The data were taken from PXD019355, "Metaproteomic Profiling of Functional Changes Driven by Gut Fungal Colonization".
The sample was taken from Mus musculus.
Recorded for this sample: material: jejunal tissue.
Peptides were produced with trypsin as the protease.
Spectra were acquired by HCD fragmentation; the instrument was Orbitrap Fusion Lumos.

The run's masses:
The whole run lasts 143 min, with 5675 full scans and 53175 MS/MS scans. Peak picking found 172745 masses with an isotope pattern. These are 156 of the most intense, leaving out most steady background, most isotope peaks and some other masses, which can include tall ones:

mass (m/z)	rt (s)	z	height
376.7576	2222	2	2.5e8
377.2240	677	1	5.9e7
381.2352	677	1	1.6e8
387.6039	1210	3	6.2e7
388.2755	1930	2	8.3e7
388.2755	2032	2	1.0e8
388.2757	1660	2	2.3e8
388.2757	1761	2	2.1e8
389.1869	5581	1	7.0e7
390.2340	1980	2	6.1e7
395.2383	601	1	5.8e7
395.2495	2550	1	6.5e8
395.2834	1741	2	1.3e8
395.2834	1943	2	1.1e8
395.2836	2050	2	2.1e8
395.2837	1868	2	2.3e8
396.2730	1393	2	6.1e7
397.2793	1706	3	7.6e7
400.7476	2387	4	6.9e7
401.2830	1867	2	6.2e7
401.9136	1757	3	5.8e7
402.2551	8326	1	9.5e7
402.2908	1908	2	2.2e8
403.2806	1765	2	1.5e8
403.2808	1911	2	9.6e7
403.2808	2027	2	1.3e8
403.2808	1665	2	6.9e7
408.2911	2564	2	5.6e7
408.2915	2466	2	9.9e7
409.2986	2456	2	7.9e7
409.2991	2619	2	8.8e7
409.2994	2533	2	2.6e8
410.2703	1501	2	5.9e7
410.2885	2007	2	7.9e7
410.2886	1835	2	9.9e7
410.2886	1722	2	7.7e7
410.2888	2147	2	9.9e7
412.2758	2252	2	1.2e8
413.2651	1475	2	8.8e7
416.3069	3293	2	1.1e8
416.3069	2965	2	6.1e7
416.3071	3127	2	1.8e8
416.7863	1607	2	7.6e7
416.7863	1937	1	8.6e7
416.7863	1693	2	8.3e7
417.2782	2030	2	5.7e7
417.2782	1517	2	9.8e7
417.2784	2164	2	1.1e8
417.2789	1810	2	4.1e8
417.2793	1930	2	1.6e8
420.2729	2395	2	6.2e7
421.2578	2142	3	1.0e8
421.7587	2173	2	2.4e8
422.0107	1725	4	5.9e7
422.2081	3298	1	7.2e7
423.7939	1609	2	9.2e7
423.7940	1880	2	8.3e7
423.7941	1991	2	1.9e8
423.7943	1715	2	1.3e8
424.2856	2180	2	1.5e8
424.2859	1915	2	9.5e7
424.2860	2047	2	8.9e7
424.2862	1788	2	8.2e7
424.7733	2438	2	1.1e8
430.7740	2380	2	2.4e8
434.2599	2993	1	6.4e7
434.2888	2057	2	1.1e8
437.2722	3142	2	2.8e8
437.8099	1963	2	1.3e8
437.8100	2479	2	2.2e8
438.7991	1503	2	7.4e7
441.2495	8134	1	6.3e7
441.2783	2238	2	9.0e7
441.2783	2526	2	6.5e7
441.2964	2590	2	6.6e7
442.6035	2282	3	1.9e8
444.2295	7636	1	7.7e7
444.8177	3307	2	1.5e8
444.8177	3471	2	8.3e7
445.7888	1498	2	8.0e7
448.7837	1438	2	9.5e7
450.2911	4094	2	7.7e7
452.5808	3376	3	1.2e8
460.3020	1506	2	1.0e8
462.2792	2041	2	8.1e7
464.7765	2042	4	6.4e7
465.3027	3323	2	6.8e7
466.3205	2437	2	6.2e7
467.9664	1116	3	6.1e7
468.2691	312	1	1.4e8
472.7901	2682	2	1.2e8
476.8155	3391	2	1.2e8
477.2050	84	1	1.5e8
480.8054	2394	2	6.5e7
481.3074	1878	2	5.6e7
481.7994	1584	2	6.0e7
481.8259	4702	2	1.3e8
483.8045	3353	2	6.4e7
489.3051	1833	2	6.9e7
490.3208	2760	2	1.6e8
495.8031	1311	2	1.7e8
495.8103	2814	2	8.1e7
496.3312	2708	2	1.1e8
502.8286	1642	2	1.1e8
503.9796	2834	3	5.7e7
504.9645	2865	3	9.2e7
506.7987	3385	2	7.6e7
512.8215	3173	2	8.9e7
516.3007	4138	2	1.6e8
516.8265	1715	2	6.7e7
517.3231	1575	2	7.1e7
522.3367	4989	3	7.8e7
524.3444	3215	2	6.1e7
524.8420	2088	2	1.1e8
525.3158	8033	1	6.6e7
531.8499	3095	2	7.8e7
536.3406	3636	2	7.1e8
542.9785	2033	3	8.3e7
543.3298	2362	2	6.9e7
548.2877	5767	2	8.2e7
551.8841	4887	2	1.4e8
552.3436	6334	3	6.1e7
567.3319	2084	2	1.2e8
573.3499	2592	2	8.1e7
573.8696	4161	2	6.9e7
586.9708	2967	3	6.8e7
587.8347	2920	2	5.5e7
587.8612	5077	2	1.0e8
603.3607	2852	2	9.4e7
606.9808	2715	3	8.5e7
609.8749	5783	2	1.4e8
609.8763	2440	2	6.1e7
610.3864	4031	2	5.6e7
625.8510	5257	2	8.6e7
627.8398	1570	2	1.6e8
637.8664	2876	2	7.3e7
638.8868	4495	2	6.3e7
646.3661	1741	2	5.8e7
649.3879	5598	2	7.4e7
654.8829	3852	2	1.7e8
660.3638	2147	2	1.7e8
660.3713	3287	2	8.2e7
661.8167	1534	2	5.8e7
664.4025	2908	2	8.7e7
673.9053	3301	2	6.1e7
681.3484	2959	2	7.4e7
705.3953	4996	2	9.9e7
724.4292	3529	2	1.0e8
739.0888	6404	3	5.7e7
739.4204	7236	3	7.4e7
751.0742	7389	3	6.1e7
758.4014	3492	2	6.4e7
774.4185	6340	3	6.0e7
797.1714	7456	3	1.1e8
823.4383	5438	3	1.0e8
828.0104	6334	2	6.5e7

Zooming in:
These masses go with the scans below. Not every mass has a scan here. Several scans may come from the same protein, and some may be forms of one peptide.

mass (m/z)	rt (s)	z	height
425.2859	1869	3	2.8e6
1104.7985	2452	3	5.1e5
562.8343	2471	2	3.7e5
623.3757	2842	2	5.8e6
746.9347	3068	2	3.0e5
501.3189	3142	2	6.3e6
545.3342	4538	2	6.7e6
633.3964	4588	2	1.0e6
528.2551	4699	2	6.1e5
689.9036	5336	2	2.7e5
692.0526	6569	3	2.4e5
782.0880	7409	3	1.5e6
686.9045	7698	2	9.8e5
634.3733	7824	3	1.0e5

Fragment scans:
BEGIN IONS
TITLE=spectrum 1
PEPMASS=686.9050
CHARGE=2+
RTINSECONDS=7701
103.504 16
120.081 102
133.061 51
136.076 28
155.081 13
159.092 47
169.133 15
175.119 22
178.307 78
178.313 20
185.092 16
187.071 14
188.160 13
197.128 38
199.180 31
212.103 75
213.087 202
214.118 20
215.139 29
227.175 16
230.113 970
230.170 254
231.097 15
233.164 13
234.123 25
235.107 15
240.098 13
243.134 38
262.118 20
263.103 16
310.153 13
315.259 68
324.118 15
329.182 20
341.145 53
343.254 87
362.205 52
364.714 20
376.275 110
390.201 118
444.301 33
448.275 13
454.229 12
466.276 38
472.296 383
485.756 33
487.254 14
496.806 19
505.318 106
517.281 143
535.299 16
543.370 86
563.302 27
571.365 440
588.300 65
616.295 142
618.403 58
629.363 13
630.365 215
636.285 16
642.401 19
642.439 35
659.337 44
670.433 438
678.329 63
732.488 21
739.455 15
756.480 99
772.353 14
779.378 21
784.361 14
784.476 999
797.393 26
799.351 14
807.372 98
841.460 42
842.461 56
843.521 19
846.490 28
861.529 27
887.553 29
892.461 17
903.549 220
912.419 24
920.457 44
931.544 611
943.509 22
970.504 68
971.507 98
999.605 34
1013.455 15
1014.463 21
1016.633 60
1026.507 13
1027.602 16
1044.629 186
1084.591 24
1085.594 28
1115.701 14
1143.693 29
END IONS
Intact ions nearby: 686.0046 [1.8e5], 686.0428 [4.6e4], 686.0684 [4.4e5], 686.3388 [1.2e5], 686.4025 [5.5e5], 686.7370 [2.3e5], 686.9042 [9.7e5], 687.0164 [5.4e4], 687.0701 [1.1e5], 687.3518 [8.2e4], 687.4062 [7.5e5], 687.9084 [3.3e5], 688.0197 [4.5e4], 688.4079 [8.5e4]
Top candidate: (tmt)-IEVVNFLVPN - very high
From: Erlin-2 (Erlin2, Q8BFZ9)
Fragment matches: y1 at 133.06; y2 at 230.11; y3 at 329.18; b1 at 343.25; b2 at 472.30; b3 at 571.37; b4 at 670.43; b5 at 784.48; b6 at 931.54; b7 at 1044.63; b8 at 1143.69; y2-H2O at 212.10; y2-NH3 at 213.09; b7-NH3 at 1027.60; a1 at 315.26; a2 at 444.30; a3 at 543.37; a4 at 642.44; a5 at 756.48; a6 at 903.55; a7 at 1016.63; a8 at 1115.70; internal VP-CO at 169.13; internal VP at 197.13; internal VN at 214.12; internal NF-CO at 234.12; internal NF at 262.12; Imm-F at 120.08; cleaved tag at 230.17

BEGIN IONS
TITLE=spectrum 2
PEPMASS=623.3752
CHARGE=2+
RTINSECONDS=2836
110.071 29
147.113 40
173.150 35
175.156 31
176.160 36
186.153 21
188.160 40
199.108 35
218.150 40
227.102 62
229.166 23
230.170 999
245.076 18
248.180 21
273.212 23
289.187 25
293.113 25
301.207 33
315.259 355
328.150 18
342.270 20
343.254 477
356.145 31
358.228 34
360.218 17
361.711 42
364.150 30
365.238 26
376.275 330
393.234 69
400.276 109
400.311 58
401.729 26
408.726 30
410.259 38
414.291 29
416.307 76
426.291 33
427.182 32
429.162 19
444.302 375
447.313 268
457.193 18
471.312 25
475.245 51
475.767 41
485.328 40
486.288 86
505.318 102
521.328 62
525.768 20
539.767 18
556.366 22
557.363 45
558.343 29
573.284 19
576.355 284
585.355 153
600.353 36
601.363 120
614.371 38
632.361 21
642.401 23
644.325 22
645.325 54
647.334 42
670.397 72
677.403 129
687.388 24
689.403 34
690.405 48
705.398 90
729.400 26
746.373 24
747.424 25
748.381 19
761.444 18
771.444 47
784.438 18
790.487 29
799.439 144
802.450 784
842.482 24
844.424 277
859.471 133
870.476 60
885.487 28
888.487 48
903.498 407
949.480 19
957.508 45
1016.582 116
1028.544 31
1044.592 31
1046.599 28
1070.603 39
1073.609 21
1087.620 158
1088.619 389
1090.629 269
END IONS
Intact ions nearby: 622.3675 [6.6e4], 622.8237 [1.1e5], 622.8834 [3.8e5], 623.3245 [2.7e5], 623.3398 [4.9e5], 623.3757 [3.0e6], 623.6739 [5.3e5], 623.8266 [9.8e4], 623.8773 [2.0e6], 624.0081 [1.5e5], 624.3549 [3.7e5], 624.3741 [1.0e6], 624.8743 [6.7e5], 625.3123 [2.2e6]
Top candidate: (tmt)-ITPEEAK(tmt) - very high
From: Small ribosomal subunit protein eS4 (Rps4x, P62702)
Fragment matches: y1 at 376.28; y2 at 447.31; y3 at 576.36; y4 at 705.40; y5 at 802.45; y5++ at 401.73; y6 at 903.50; b1 at 343.25; b2 at 444.30; b4 at 670.40; b5 at 799.44; b6 at 870.48; y3-H2O at 558.34; y4-H2O at 687.39; y5-H2O at 784.44; y6-H2O at 885.49; b2-H2O at 426.29; a1 at 315.26; a2 at 416.31; a4 at 642.40; a5 at 771.44; a6 at 842.48; prec-H2O++ at 614.37; internal TP at 199.11; internal PE at 227.10; internal TPE at 328.15; internal PEE at 356.15; internal PEEA at 427.18; internal TPEE at 457.19; cleaved tag at 230.17

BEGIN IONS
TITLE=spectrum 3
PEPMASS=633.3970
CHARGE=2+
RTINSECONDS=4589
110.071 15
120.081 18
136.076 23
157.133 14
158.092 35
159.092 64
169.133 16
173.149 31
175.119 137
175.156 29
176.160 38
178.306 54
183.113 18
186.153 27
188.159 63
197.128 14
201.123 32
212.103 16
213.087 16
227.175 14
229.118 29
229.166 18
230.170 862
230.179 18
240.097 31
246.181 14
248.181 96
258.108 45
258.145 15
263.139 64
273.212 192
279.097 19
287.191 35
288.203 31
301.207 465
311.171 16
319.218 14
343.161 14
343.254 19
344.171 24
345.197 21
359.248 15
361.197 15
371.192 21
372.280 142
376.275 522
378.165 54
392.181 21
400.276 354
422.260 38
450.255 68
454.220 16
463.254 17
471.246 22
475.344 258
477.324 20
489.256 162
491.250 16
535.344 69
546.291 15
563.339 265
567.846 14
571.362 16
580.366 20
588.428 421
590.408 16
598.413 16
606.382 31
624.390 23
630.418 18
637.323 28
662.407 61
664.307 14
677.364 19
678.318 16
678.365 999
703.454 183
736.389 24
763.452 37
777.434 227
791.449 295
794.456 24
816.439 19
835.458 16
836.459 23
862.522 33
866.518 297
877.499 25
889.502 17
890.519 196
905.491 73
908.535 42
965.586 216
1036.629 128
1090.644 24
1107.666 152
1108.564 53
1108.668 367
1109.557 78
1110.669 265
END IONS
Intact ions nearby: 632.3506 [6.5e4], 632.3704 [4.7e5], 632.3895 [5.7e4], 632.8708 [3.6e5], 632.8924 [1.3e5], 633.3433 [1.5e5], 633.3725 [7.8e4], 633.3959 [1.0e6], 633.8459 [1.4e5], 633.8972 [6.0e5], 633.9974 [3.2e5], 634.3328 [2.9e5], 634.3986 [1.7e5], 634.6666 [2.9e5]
Top candidate: (tmt)-AVYDIVK(tmt) - very high
From: Erlin-2 (Erlin2, Q8BFZ9)
Fragment matches: y1 at 376.28; y2 at 475.34; y3 at 588.43; y4 at 703.45; y5 at 866.52; y6 at 965.59; b1 at 301.21; b2 at 400.28; b3 at 563.34; b4 at 678.37; b5 at 791.45; b6 at 890.52; y1-NH3 at 359.25; a1 at 273.21; a2 at 372.28; a3 at 535.34; a5 at 763.45; a6 at 862.52; prec-H2O++ at 624.39; internal DI-CO at 201.12; internal DI at 229.12; internal VY at 263.14; internal YD at 279.10; internal VYD at 378.17; internal YDI at 392.18; internal VYDI at 491.25; Imm-Y at 136.08; cleaved tag at 230.17

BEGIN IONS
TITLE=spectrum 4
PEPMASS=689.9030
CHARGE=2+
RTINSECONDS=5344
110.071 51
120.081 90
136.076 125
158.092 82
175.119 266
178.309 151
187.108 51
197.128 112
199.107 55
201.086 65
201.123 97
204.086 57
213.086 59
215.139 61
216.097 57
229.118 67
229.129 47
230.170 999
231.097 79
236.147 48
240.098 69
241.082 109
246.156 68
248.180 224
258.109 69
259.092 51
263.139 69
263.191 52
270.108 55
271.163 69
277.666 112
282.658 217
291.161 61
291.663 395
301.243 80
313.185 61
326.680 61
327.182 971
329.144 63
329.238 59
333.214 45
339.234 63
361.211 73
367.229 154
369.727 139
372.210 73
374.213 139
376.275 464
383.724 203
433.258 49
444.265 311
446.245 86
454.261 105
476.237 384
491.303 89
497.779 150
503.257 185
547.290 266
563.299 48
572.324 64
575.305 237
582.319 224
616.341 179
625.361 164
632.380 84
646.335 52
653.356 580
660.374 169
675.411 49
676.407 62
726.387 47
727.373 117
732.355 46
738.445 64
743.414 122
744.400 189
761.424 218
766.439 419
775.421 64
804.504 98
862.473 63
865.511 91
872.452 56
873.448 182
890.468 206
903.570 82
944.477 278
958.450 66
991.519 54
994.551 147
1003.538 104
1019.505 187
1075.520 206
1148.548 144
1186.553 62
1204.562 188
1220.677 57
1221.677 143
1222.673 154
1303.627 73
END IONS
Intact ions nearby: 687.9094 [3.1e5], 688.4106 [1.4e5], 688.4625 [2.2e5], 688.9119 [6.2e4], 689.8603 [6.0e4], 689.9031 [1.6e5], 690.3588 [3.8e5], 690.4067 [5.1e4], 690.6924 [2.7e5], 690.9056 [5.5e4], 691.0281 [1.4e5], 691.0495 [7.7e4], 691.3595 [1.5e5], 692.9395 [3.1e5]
Top candidate: (tmt)-MDVISIDK(tmt) - moderate
From: Small ribosomal subunit protein eS4 (Rps4x, P62702), if the peptide is right
Fragment matches: y1 at 376.28; y2 at 491.30; y5 at 804.50; y6 at 903.57; b1 at 361.21; b2 at 476.24; b3 at 575.31; b5 at 775.42; b7 at 1003.54; a1 at 333.21; cleaved tag at 230.17

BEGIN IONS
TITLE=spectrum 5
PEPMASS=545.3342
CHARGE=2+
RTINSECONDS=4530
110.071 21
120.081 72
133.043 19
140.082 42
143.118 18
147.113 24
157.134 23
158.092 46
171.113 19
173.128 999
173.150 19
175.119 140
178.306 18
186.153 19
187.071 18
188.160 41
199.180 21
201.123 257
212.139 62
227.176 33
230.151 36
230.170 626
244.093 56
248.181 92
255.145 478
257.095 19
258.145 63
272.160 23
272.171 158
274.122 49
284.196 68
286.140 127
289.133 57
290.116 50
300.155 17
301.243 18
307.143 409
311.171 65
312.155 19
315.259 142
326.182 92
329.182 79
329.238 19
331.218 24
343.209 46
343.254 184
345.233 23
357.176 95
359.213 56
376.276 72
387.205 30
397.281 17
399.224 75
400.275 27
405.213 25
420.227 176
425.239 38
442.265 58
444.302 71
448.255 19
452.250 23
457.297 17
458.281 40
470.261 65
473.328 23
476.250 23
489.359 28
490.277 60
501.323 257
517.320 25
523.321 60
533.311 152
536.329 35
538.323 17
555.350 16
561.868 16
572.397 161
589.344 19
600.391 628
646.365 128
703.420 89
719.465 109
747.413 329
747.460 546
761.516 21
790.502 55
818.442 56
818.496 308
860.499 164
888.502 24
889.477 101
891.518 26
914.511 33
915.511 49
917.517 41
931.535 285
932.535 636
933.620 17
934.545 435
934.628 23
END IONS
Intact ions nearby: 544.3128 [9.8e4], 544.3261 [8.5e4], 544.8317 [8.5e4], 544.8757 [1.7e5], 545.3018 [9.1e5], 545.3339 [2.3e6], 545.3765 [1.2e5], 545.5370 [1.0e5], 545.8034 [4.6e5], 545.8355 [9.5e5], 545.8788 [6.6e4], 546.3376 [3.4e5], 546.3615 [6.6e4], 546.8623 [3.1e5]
Top candidate: (tmt)-LTGVFAPR - very high
From: Small ribosomal subunit protein eS4 (Rps4x, P62702)
Fragment matches: y1 at 175.12; y2 at 272.17; y3 at 343.21; y4 at 490.28; y5 at 589.34; y6 at 646.37; y7 at 747.41; b1 at 343.25; b2 at 444.30; b3 at 501.32; b4 at 600.39; b5 at 747.46; b6 at 818.50; y1-NH3 at 158.09; y2-NH3 at 255.15; y3-NH3 at 326.18; a1 at 315.26; a3 at 473.33; a4 at 572.40; a5 at 719.47; a6 at 790.50; prec-H2O++ at 536.33; internal TGV at 258.15; internal TGVF at 405.21; Imm-F at 120.08; cleaved tag at 230.17

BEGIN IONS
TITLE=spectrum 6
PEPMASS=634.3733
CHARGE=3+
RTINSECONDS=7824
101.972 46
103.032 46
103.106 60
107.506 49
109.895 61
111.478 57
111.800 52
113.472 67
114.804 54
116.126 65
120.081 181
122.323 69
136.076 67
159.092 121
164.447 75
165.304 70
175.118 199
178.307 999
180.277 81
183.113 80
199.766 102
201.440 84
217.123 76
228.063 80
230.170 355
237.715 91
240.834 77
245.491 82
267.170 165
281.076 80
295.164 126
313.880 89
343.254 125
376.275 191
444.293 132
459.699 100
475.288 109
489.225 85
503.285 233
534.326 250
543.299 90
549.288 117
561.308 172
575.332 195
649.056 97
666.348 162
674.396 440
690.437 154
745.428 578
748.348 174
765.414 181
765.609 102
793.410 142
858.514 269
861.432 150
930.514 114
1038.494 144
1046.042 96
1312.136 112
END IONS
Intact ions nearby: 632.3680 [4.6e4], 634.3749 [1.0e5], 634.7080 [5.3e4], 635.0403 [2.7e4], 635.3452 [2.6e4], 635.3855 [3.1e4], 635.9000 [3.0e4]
Top candidate: (tmt)-TETLALLQQVMGVLR - very high
From: Ubiquitin-like modifier-activating enzyme 7 (Uba7, Q9DBK7)
Fragment matches: y1 at 175.12; y4 at 444.29; y5 at 575.33; y8 at 930.51; b3 at 561.31; b4 at 674.40; b5 at 745.43; b6 at 858.51; b3-H2O at 543.30; cleaved tag at 230.17

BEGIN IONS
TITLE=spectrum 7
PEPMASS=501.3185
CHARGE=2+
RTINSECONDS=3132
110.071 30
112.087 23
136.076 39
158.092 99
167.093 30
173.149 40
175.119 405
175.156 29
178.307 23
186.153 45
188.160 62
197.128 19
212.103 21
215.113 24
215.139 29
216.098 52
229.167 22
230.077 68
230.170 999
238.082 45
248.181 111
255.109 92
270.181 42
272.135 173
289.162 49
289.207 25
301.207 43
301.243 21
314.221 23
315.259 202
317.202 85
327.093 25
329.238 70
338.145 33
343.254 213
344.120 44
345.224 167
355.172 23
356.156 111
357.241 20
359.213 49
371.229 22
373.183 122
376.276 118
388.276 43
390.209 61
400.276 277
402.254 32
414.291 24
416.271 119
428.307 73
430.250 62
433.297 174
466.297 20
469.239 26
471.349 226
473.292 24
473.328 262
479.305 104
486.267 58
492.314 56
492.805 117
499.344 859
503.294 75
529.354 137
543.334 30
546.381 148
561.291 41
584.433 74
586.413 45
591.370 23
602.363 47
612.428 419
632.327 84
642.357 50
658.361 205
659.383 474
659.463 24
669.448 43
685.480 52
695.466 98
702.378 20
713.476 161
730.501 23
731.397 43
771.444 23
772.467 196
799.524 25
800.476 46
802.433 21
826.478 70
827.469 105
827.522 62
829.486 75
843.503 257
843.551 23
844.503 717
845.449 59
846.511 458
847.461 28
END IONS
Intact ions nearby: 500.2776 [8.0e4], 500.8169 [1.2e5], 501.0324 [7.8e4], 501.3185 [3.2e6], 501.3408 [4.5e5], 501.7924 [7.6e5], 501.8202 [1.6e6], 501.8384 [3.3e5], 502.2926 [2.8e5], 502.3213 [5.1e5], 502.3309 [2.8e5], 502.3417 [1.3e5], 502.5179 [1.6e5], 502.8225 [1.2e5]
Top candidate: (tmt)-IGVITNR - very high
From: Small ribosomal subunit protein eS4 (Rps4x, P62702)
Fragment matches: y1 at 175.12; y2 at 289.16; y3 at 390.21; y4 at 503.29; y5 at 602.36; y6 at 659.38; b1 at 343.25; b2 at 400.28; b3 at 499.34; b4 at 612.43; b5 at 713.48; b6 at 827.52; y1-NH3 at 158.09; y2-NH3 at 272.14; y3-NH3 at 373.18; y4-NH3 at 486.27; y6-NH3 at 642.36; b5-H2O at 695.47; a1 at 315.26; a3 at 471.35; a4 at 584.43; a5 at 685.48; a6 at 799.52; prec-H2O++ at 492.31; prec-NH3++ at 492.81; internal GVI at 270.18; internal GVIT at 371.23; Imm-R-NH3 at 112.09; cleaved tag at 230.17
Likely also present: (tmt)-ALEDLGR/2 at m/z 501.79, with y3 at 345.22; b2 at 414.29; b3 at 543.33; b4 at 658.36; y6 at 702.38; b5 at 771.44

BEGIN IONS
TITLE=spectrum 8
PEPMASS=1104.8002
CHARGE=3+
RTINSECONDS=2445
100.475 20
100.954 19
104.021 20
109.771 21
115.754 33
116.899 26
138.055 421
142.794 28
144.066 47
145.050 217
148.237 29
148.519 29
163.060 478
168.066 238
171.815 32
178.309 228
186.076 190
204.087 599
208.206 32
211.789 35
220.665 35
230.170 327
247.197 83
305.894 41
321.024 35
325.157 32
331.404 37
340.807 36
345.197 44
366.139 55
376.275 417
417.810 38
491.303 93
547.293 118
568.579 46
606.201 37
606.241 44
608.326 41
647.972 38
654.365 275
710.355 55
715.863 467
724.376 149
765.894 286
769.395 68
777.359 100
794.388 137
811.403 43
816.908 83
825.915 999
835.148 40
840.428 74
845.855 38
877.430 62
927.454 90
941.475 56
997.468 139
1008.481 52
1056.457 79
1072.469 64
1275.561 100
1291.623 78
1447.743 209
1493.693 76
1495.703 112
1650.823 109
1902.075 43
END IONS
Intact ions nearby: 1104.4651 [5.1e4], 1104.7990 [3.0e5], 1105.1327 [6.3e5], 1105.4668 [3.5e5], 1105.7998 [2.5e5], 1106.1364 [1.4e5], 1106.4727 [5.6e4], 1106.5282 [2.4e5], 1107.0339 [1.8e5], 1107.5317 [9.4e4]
Top candidate: (tmt)-N(HexNAc2Hex9)YTADYDK(tmt) - high
From: Erlin-2 (Erlin2, Q8BFZ9) (or a close relative)
Fragment matches: y1 at 376.28; y2 at 491.30; y3 at 654.37; y4 at 769.40; y5 at 840.43; y6 at 941.48; b3 at 608.33; b5 at 794.39; b7 at 1072.47; b5-NH3 at 777.36; ox HexNAc fragment at 138.06; ox HexNAc fragment at 144.07; ox HexNAc-2H2O at 168.07; ox HexNAc-H2O at 186.08; ox HexNAc at 204.09; ox HexHexNAc at 366.14; Y0++ at 724.38; Y1++ at 825.92; Y2++ at 927.45; Y3++ at 1008.48; Y0 at 1447.74; Y1 at 1650.82; cleaved tag at 230.17

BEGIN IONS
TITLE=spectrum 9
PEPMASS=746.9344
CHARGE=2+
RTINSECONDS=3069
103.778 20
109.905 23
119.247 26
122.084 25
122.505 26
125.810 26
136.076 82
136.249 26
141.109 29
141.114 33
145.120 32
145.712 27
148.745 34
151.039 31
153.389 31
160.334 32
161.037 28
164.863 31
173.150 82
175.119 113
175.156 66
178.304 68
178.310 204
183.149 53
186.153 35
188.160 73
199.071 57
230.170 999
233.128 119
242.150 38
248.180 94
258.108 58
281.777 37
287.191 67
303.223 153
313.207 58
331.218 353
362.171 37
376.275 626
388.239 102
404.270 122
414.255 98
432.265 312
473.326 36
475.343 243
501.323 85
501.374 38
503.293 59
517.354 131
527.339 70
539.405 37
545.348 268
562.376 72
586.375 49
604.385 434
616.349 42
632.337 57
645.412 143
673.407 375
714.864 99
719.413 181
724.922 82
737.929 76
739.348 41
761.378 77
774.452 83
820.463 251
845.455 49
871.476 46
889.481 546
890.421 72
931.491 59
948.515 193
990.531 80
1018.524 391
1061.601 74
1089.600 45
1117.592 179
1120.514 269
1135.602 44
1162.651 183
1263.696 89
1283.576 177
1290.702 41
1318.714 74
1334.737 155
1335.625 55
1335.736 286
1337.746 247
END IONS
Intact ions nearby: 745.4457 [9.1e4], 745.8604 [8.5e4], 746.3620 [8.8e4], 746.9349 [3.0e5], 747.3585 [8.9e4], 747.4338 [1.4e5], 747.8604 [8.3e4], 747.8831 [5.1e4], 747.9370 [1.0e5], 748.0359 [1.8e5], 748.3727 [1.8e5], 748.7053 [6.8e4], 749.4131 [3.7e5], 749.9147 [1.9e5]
Top candidate: (tmt)-TTLQTDEVK(tmt) - very high
From: Erlin-2 (Erlin2, Q8BFZ9) (or a close relative)
Fragment matches: y1 at 376.28; y2 at 475.34; y3 at 604.39; y4 at 719.41; y5 at 820.46; y6 at 948.52; y7 at 1061.60; y8 at 1162.65; b1 at 331.22; b2 at 432.27; b3 at 545.35; b4 at 673.41; b5 at 774.45; b6 at 889.48; b7 at 1018.52; b8 at 1117.59; y3-H2O at 586.38; y6-NH3 at 931.49; b2-H2O at 414.26; b3-H2O at 527.34; b6-H2O at 871.48; a1 at 303.22; a2 at 404.27; a3 at 517.35; a4 at 645.41; a7 at 990.53; a8 at 1089.60; prec-H2O++ at 737.93; internal LQ at 242.15; cleaved tag at 230.17

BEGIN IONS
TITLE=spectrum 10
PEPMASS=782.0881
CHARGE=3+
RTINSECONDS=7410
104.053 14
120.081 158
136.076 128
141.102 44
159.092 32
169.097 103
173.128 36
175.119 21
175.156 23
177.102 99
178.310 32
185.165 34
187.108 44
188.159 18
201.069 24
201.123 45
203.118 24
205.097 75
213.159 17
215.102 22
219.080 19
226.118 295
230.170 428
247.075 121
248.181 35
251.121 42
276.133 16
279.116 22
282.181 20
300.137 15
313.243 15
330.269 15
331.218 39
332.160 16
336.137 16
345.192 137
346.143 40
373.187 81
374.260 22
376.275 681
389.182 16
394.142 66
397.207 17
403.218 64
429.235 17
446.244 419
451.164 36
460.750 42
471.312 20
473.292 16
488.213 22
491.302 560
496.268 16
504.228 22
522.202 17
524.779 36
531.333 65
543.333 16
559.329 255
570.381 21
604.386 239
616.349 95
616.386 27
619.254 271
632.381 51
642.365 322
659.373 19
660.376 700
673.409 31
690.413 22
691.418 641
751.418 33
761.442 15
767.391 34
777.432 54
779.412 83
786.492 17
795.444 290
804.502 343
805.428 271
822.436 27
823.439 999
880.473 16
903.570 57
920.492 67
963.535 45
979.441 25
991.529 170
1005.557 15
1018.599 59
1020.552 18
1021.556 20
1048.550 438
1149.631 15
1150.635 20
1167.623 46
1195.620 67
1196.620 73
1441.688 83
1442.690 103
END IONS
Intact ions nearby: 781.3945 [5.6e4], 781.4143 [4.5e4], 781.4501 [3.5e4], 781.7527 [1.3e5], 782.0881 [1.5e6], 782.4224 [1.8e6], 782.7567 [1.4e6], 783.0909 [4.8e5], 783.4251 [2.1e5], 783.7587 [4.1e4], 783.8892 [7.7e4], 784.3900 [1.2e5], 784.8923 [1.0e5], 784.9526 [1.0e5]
Top candidate: (tmt)-TDITYPAGFMDVISIDK(tmt) - very high
From: Small ribosomal subunit protein eS4 (Rps4x, P62702)
Fragment matches: y1 at 376.28; y2 at 491.30; y3 at 604.39; y4 at 691.42; y5 at 804.50; y6 at 903.57; y7 at 1018.60; y8 at 1149.63; b1 at 331.22; b2 at 446.24; b3 at 559.33; b4 at 660.38; b5 at 823.44; b6 at 920.49; b7 at 991.53; b8 at 1048.55; b9 at 1195.62; b11 at 1441.69; y2-H2O at 473.29; y4-H2O at 673.41; y5-H2O at 786.49; b4-H2O at 642.37; b5-H2O at 805.43; a3 at 531.33; a4 at 632.38; a5 at 795.44; a7 at 963.54; a8 at 1020.55; a9 at 1167.62; internal PA-CO at 141.10; internal PA at 169.10; internal IS-CO at 173.13; internal GF-CO at 177.10; internal VI-CO at 185.17; internal DV-CO at 187.11; internal IS at 201.12; internal GF at 205.10; internal VI at 213.16; internal DV at 215.10; internal MD-CO at 219.08; internal PAG at 226.12; internal MD at 247.08; internal FM-CO at 251.12; internal AGF at 276.13; internal FM at 279.12; internal YPA at 332.16; internal GFM at 336.14; internal MDV at 346.14; internal PAGF at 373.19; internal YPAG at 389.18; internal FMD at 394.14; internal ISID at 429.24; internal GFMD at 451.16; internal PAGFM at 504.23; internal PAGFMD at 619.25; Imm-M at 104.05; Imm-F at 120.08; Imm-Y at 136.08; cleaved tag at 230.17; a8 iso1 at 1021.56; y8 iso1 at 1150.64; b9 iso1 at 1196.62; b11 iso1 at 1442.69

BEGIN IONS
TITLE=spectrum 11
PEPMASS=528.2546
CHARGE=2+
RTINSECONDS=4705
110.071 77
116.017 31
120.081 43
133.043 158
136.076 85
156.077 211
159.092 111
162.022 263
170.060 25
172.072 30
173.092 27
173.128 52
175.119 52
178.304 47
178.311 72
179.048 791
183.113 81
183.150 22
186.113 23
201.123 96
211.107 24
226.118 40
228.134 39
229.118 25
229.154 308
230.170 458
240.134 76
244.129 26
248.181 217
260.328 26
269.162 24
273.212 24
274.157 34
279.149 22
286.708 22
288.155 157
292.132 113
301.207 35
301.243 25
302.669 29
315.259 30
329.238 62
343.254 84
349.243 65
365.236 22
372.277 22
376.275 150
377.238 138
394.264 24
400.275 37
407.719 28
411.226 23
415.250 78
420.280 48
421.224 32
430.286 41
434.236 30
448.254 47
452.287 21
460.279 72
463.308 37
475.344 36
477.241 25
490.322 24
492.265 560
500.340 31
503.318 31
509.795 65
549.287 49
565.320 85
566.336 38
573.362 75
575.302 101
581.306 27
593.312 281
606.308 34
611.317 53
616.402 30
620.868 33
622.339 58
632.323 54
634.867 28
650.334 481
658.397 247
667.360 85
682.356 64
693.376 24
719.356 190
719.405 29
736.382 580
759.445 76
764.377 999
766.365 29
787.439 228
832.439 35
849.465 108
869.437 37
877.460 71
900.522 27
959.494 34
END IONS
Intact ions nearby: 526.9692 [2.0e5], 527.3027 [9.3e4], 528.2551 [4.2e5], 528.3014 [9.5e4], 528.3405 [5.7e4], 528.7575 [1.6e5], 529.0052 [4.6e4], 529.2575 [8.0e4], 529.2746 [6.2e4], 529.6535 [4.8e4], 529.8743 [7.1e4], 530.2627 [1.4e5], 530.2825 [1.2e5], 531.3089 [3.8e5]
Top candidate: (tmt)-FDTGNLC(cam) - very high
From: Small ribosomal subunit protein eS4 (Rps4x, P62702)
Fragment matches: y1 at 179.05; y2 at 292.13; b1 at 377.24; b2 at 492.27; b3 at 593.31; b4 at 650.33; b5 at 764.38; b6 at 877.46; b3-H2O at 575.30; b4-H2O at 632.32; a1 at 349.24; a3 at 565.32; a4 at 622.34; a5 at 736.38; a6 at 849.47; Imm-F at 120.08; Imm-C(cam) at 133.04; cleaved tag at 230.17

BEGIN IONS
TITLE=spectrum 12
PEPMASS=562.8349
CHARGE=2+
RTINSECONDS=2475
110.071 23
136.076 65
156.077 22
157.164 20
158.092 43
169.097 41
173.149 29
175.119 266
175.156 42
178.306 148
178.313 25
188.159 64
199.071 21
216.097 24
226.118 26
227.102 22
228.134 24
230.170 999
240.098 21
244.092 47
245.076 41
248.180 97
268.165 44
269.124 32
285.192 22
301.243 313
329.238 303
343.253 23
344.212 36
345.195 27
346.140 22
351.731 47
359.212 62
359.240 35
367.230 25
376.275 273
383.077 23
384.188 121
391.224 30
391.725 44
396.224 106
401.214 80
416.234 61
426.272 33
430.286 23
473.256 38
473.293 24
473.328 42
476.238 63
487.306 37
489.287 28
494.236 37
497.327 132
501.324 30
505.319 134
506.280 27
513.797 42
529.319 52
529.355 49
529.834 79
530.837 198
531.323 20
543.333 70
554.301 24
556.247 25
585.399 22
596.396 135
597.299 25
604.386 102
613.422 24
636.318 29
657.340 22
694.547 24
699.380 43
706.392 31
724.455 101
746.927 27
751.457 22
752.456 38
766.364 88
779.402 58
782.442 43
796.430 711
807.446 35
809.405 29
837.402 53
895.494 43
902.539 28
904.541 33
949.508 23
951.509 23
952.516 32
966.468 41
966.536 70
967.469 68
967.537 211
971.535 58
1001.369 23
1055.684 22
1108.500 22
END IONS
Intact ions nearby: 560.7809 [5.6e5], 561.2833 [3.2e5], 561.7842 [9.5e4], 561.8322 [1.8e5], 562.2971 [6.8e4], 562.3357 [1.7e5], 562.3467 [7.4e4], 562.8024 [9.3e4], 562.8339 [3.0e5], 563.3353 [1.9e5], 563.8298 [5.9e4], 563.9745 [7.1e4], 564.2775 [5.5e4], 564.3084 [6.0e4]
Top candidate: (tmt)-VPAVQPER - high
From: Ubiquitin-like modifier-activating enzyme 7 (Uba7, Q9DBK7)
Fragment matches: y1 at 175.12; y3 at 401.21; y6 at 699.38; y7 at 796.43; b1 at 329.24; b3 at 497.33; b4 at 596.40; b5 at 724.46; y1-NH3 at 158.09; y3-NH3 at 384.19; y7-NH3 at 779.40; a1 at 301.24; internal PAV at 268.17; internal PAVQ at 396.22; cleaved tag at 230.17

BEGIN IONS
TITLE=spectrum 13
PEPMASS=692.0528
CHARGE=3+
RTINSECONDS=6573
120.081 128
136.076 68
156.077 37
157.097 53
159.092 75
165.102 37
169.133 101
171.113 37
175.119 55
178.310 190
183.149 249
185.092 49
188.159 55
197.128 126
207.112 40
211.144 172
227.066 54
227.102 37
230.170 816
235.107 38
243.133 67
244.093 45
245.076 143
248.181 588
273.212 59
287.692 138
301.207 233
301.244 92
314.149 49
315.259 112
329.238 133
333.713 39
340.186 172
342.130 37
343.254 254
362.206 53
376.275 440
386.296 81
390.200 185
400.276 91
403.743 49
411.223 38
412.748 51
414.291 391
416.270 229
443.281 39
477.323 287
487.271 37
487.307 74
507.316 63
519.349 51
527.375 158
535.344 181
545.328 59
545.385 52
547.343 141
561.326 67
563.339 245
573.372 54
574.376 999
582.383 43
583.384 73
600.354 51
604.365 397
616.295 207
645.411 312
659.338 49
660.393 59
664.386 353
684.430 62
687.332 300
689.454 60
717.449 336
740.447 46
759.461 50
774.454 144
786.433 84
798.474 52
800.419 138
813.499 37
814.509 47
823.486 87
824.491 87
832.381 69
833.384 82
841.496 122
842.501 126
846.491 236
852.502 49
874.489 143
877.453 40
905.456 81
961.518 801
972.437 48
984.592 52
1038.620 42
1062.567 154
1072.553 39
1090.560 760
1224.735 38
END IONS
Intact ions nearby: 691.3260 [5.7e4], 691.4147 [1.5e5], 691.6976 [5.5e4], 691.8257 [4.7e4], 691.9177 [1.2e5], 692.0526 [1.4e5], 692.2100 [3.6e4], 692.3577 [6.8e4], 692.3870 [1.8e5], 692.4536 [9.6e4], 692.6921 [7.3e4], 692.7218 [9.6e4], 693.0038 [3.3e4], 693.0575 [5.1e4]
Top candidate: (tmt)-LGFGLEDEPLEAPTK(tmt) - very high
From: Erlin-2 (Erlin2, Q8BFZ9)
Fragment matches: y1 at 376.28; y2 at 477.32; y3 at 574.38; y3++ at 287.69; y4 at 645.41; y5 at 774.45; y7 at 984.59; b1 at 343.25; b2 at 400.28; b3 at 547.34; b4 at 604.37; b5 at 717.45; b6 at 846.49; b7 at 961.52; b8 at 1090.56; b8-H2O at 1072.55; a1 at 315.26; a3 at 519.35; a5 at 689.45; a8 at 1062.57; internal EPL at 340.19; internal DEP at 342.13; internal PLEA at 411.22; Imm-F at 120.08; cleaved tag at 230.17

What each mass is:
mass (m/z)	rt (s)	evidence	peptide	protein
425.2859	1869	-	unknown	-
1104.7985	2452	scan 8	(tmt)-N(HexNAc2Hex9)YTADYDK(tmt)	Erlin2 (or a close relative)
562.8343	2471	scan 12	(tmt)-VPAVQPER	Uba7
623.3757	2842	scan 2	(tmt)-ITPEEAK(tmt)	Rps4x
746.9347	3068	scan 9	(tmt)-TTLQTDEVK(tmt)	Erlin2 (or a close relative)
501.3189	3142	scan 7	(tmt)-IGVITNR	Rps4x
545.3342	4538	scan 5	(tmt)-LTGVFAPR	Rps4x
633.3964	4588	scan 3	(tmt)-AVYDIVK(tmt)	Erlin2
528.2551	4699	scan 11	(tmt)-FDTGNLC(cam)	Rps4x
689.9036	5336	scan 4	(tmt)-MDVISIDK(tmt) (uncertain)	Rps4x, if the peptide is right
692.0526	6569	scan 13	(tmt)-LGFGLEDEPLEAPTK(tmt)	Erlin2
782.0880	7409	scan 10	(tmt)-TDITYPAGFMDVISIDK(tmt)	Rps4x
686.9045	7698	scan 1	(tmt)-IEVVNFLVPN	Erlin2
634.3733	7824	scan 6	(tmt)-TETLALLQQVMGVLR	Uba7

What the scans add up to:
- Scans 1, 3, 8, 9 and 13: 5 peptides of Erlin-2 (Erlin2, Q8BFZ9). These scans cover residues 64-72, 89-113 and 324-338 of its 340 residues. 2 of the peptides could also come from a close relative.
- Scans 2, 5, 7, 10 and 11: 5 peptides of Small ribosomal subunit protein eS4 (Rps4x, P62702). These scans cover residues 23-30, 78-94, 114-120, 175-181 and 192-198 of its 263 residues. Scan 4 may belong here too.
- Scans 6 and 12: 2 peptides of Ubiquitin-like modifier-activating enzyme 7 (Uba7, Q9DBK7). These scans cover residues 633-647 and 884-891 of its 977 residues.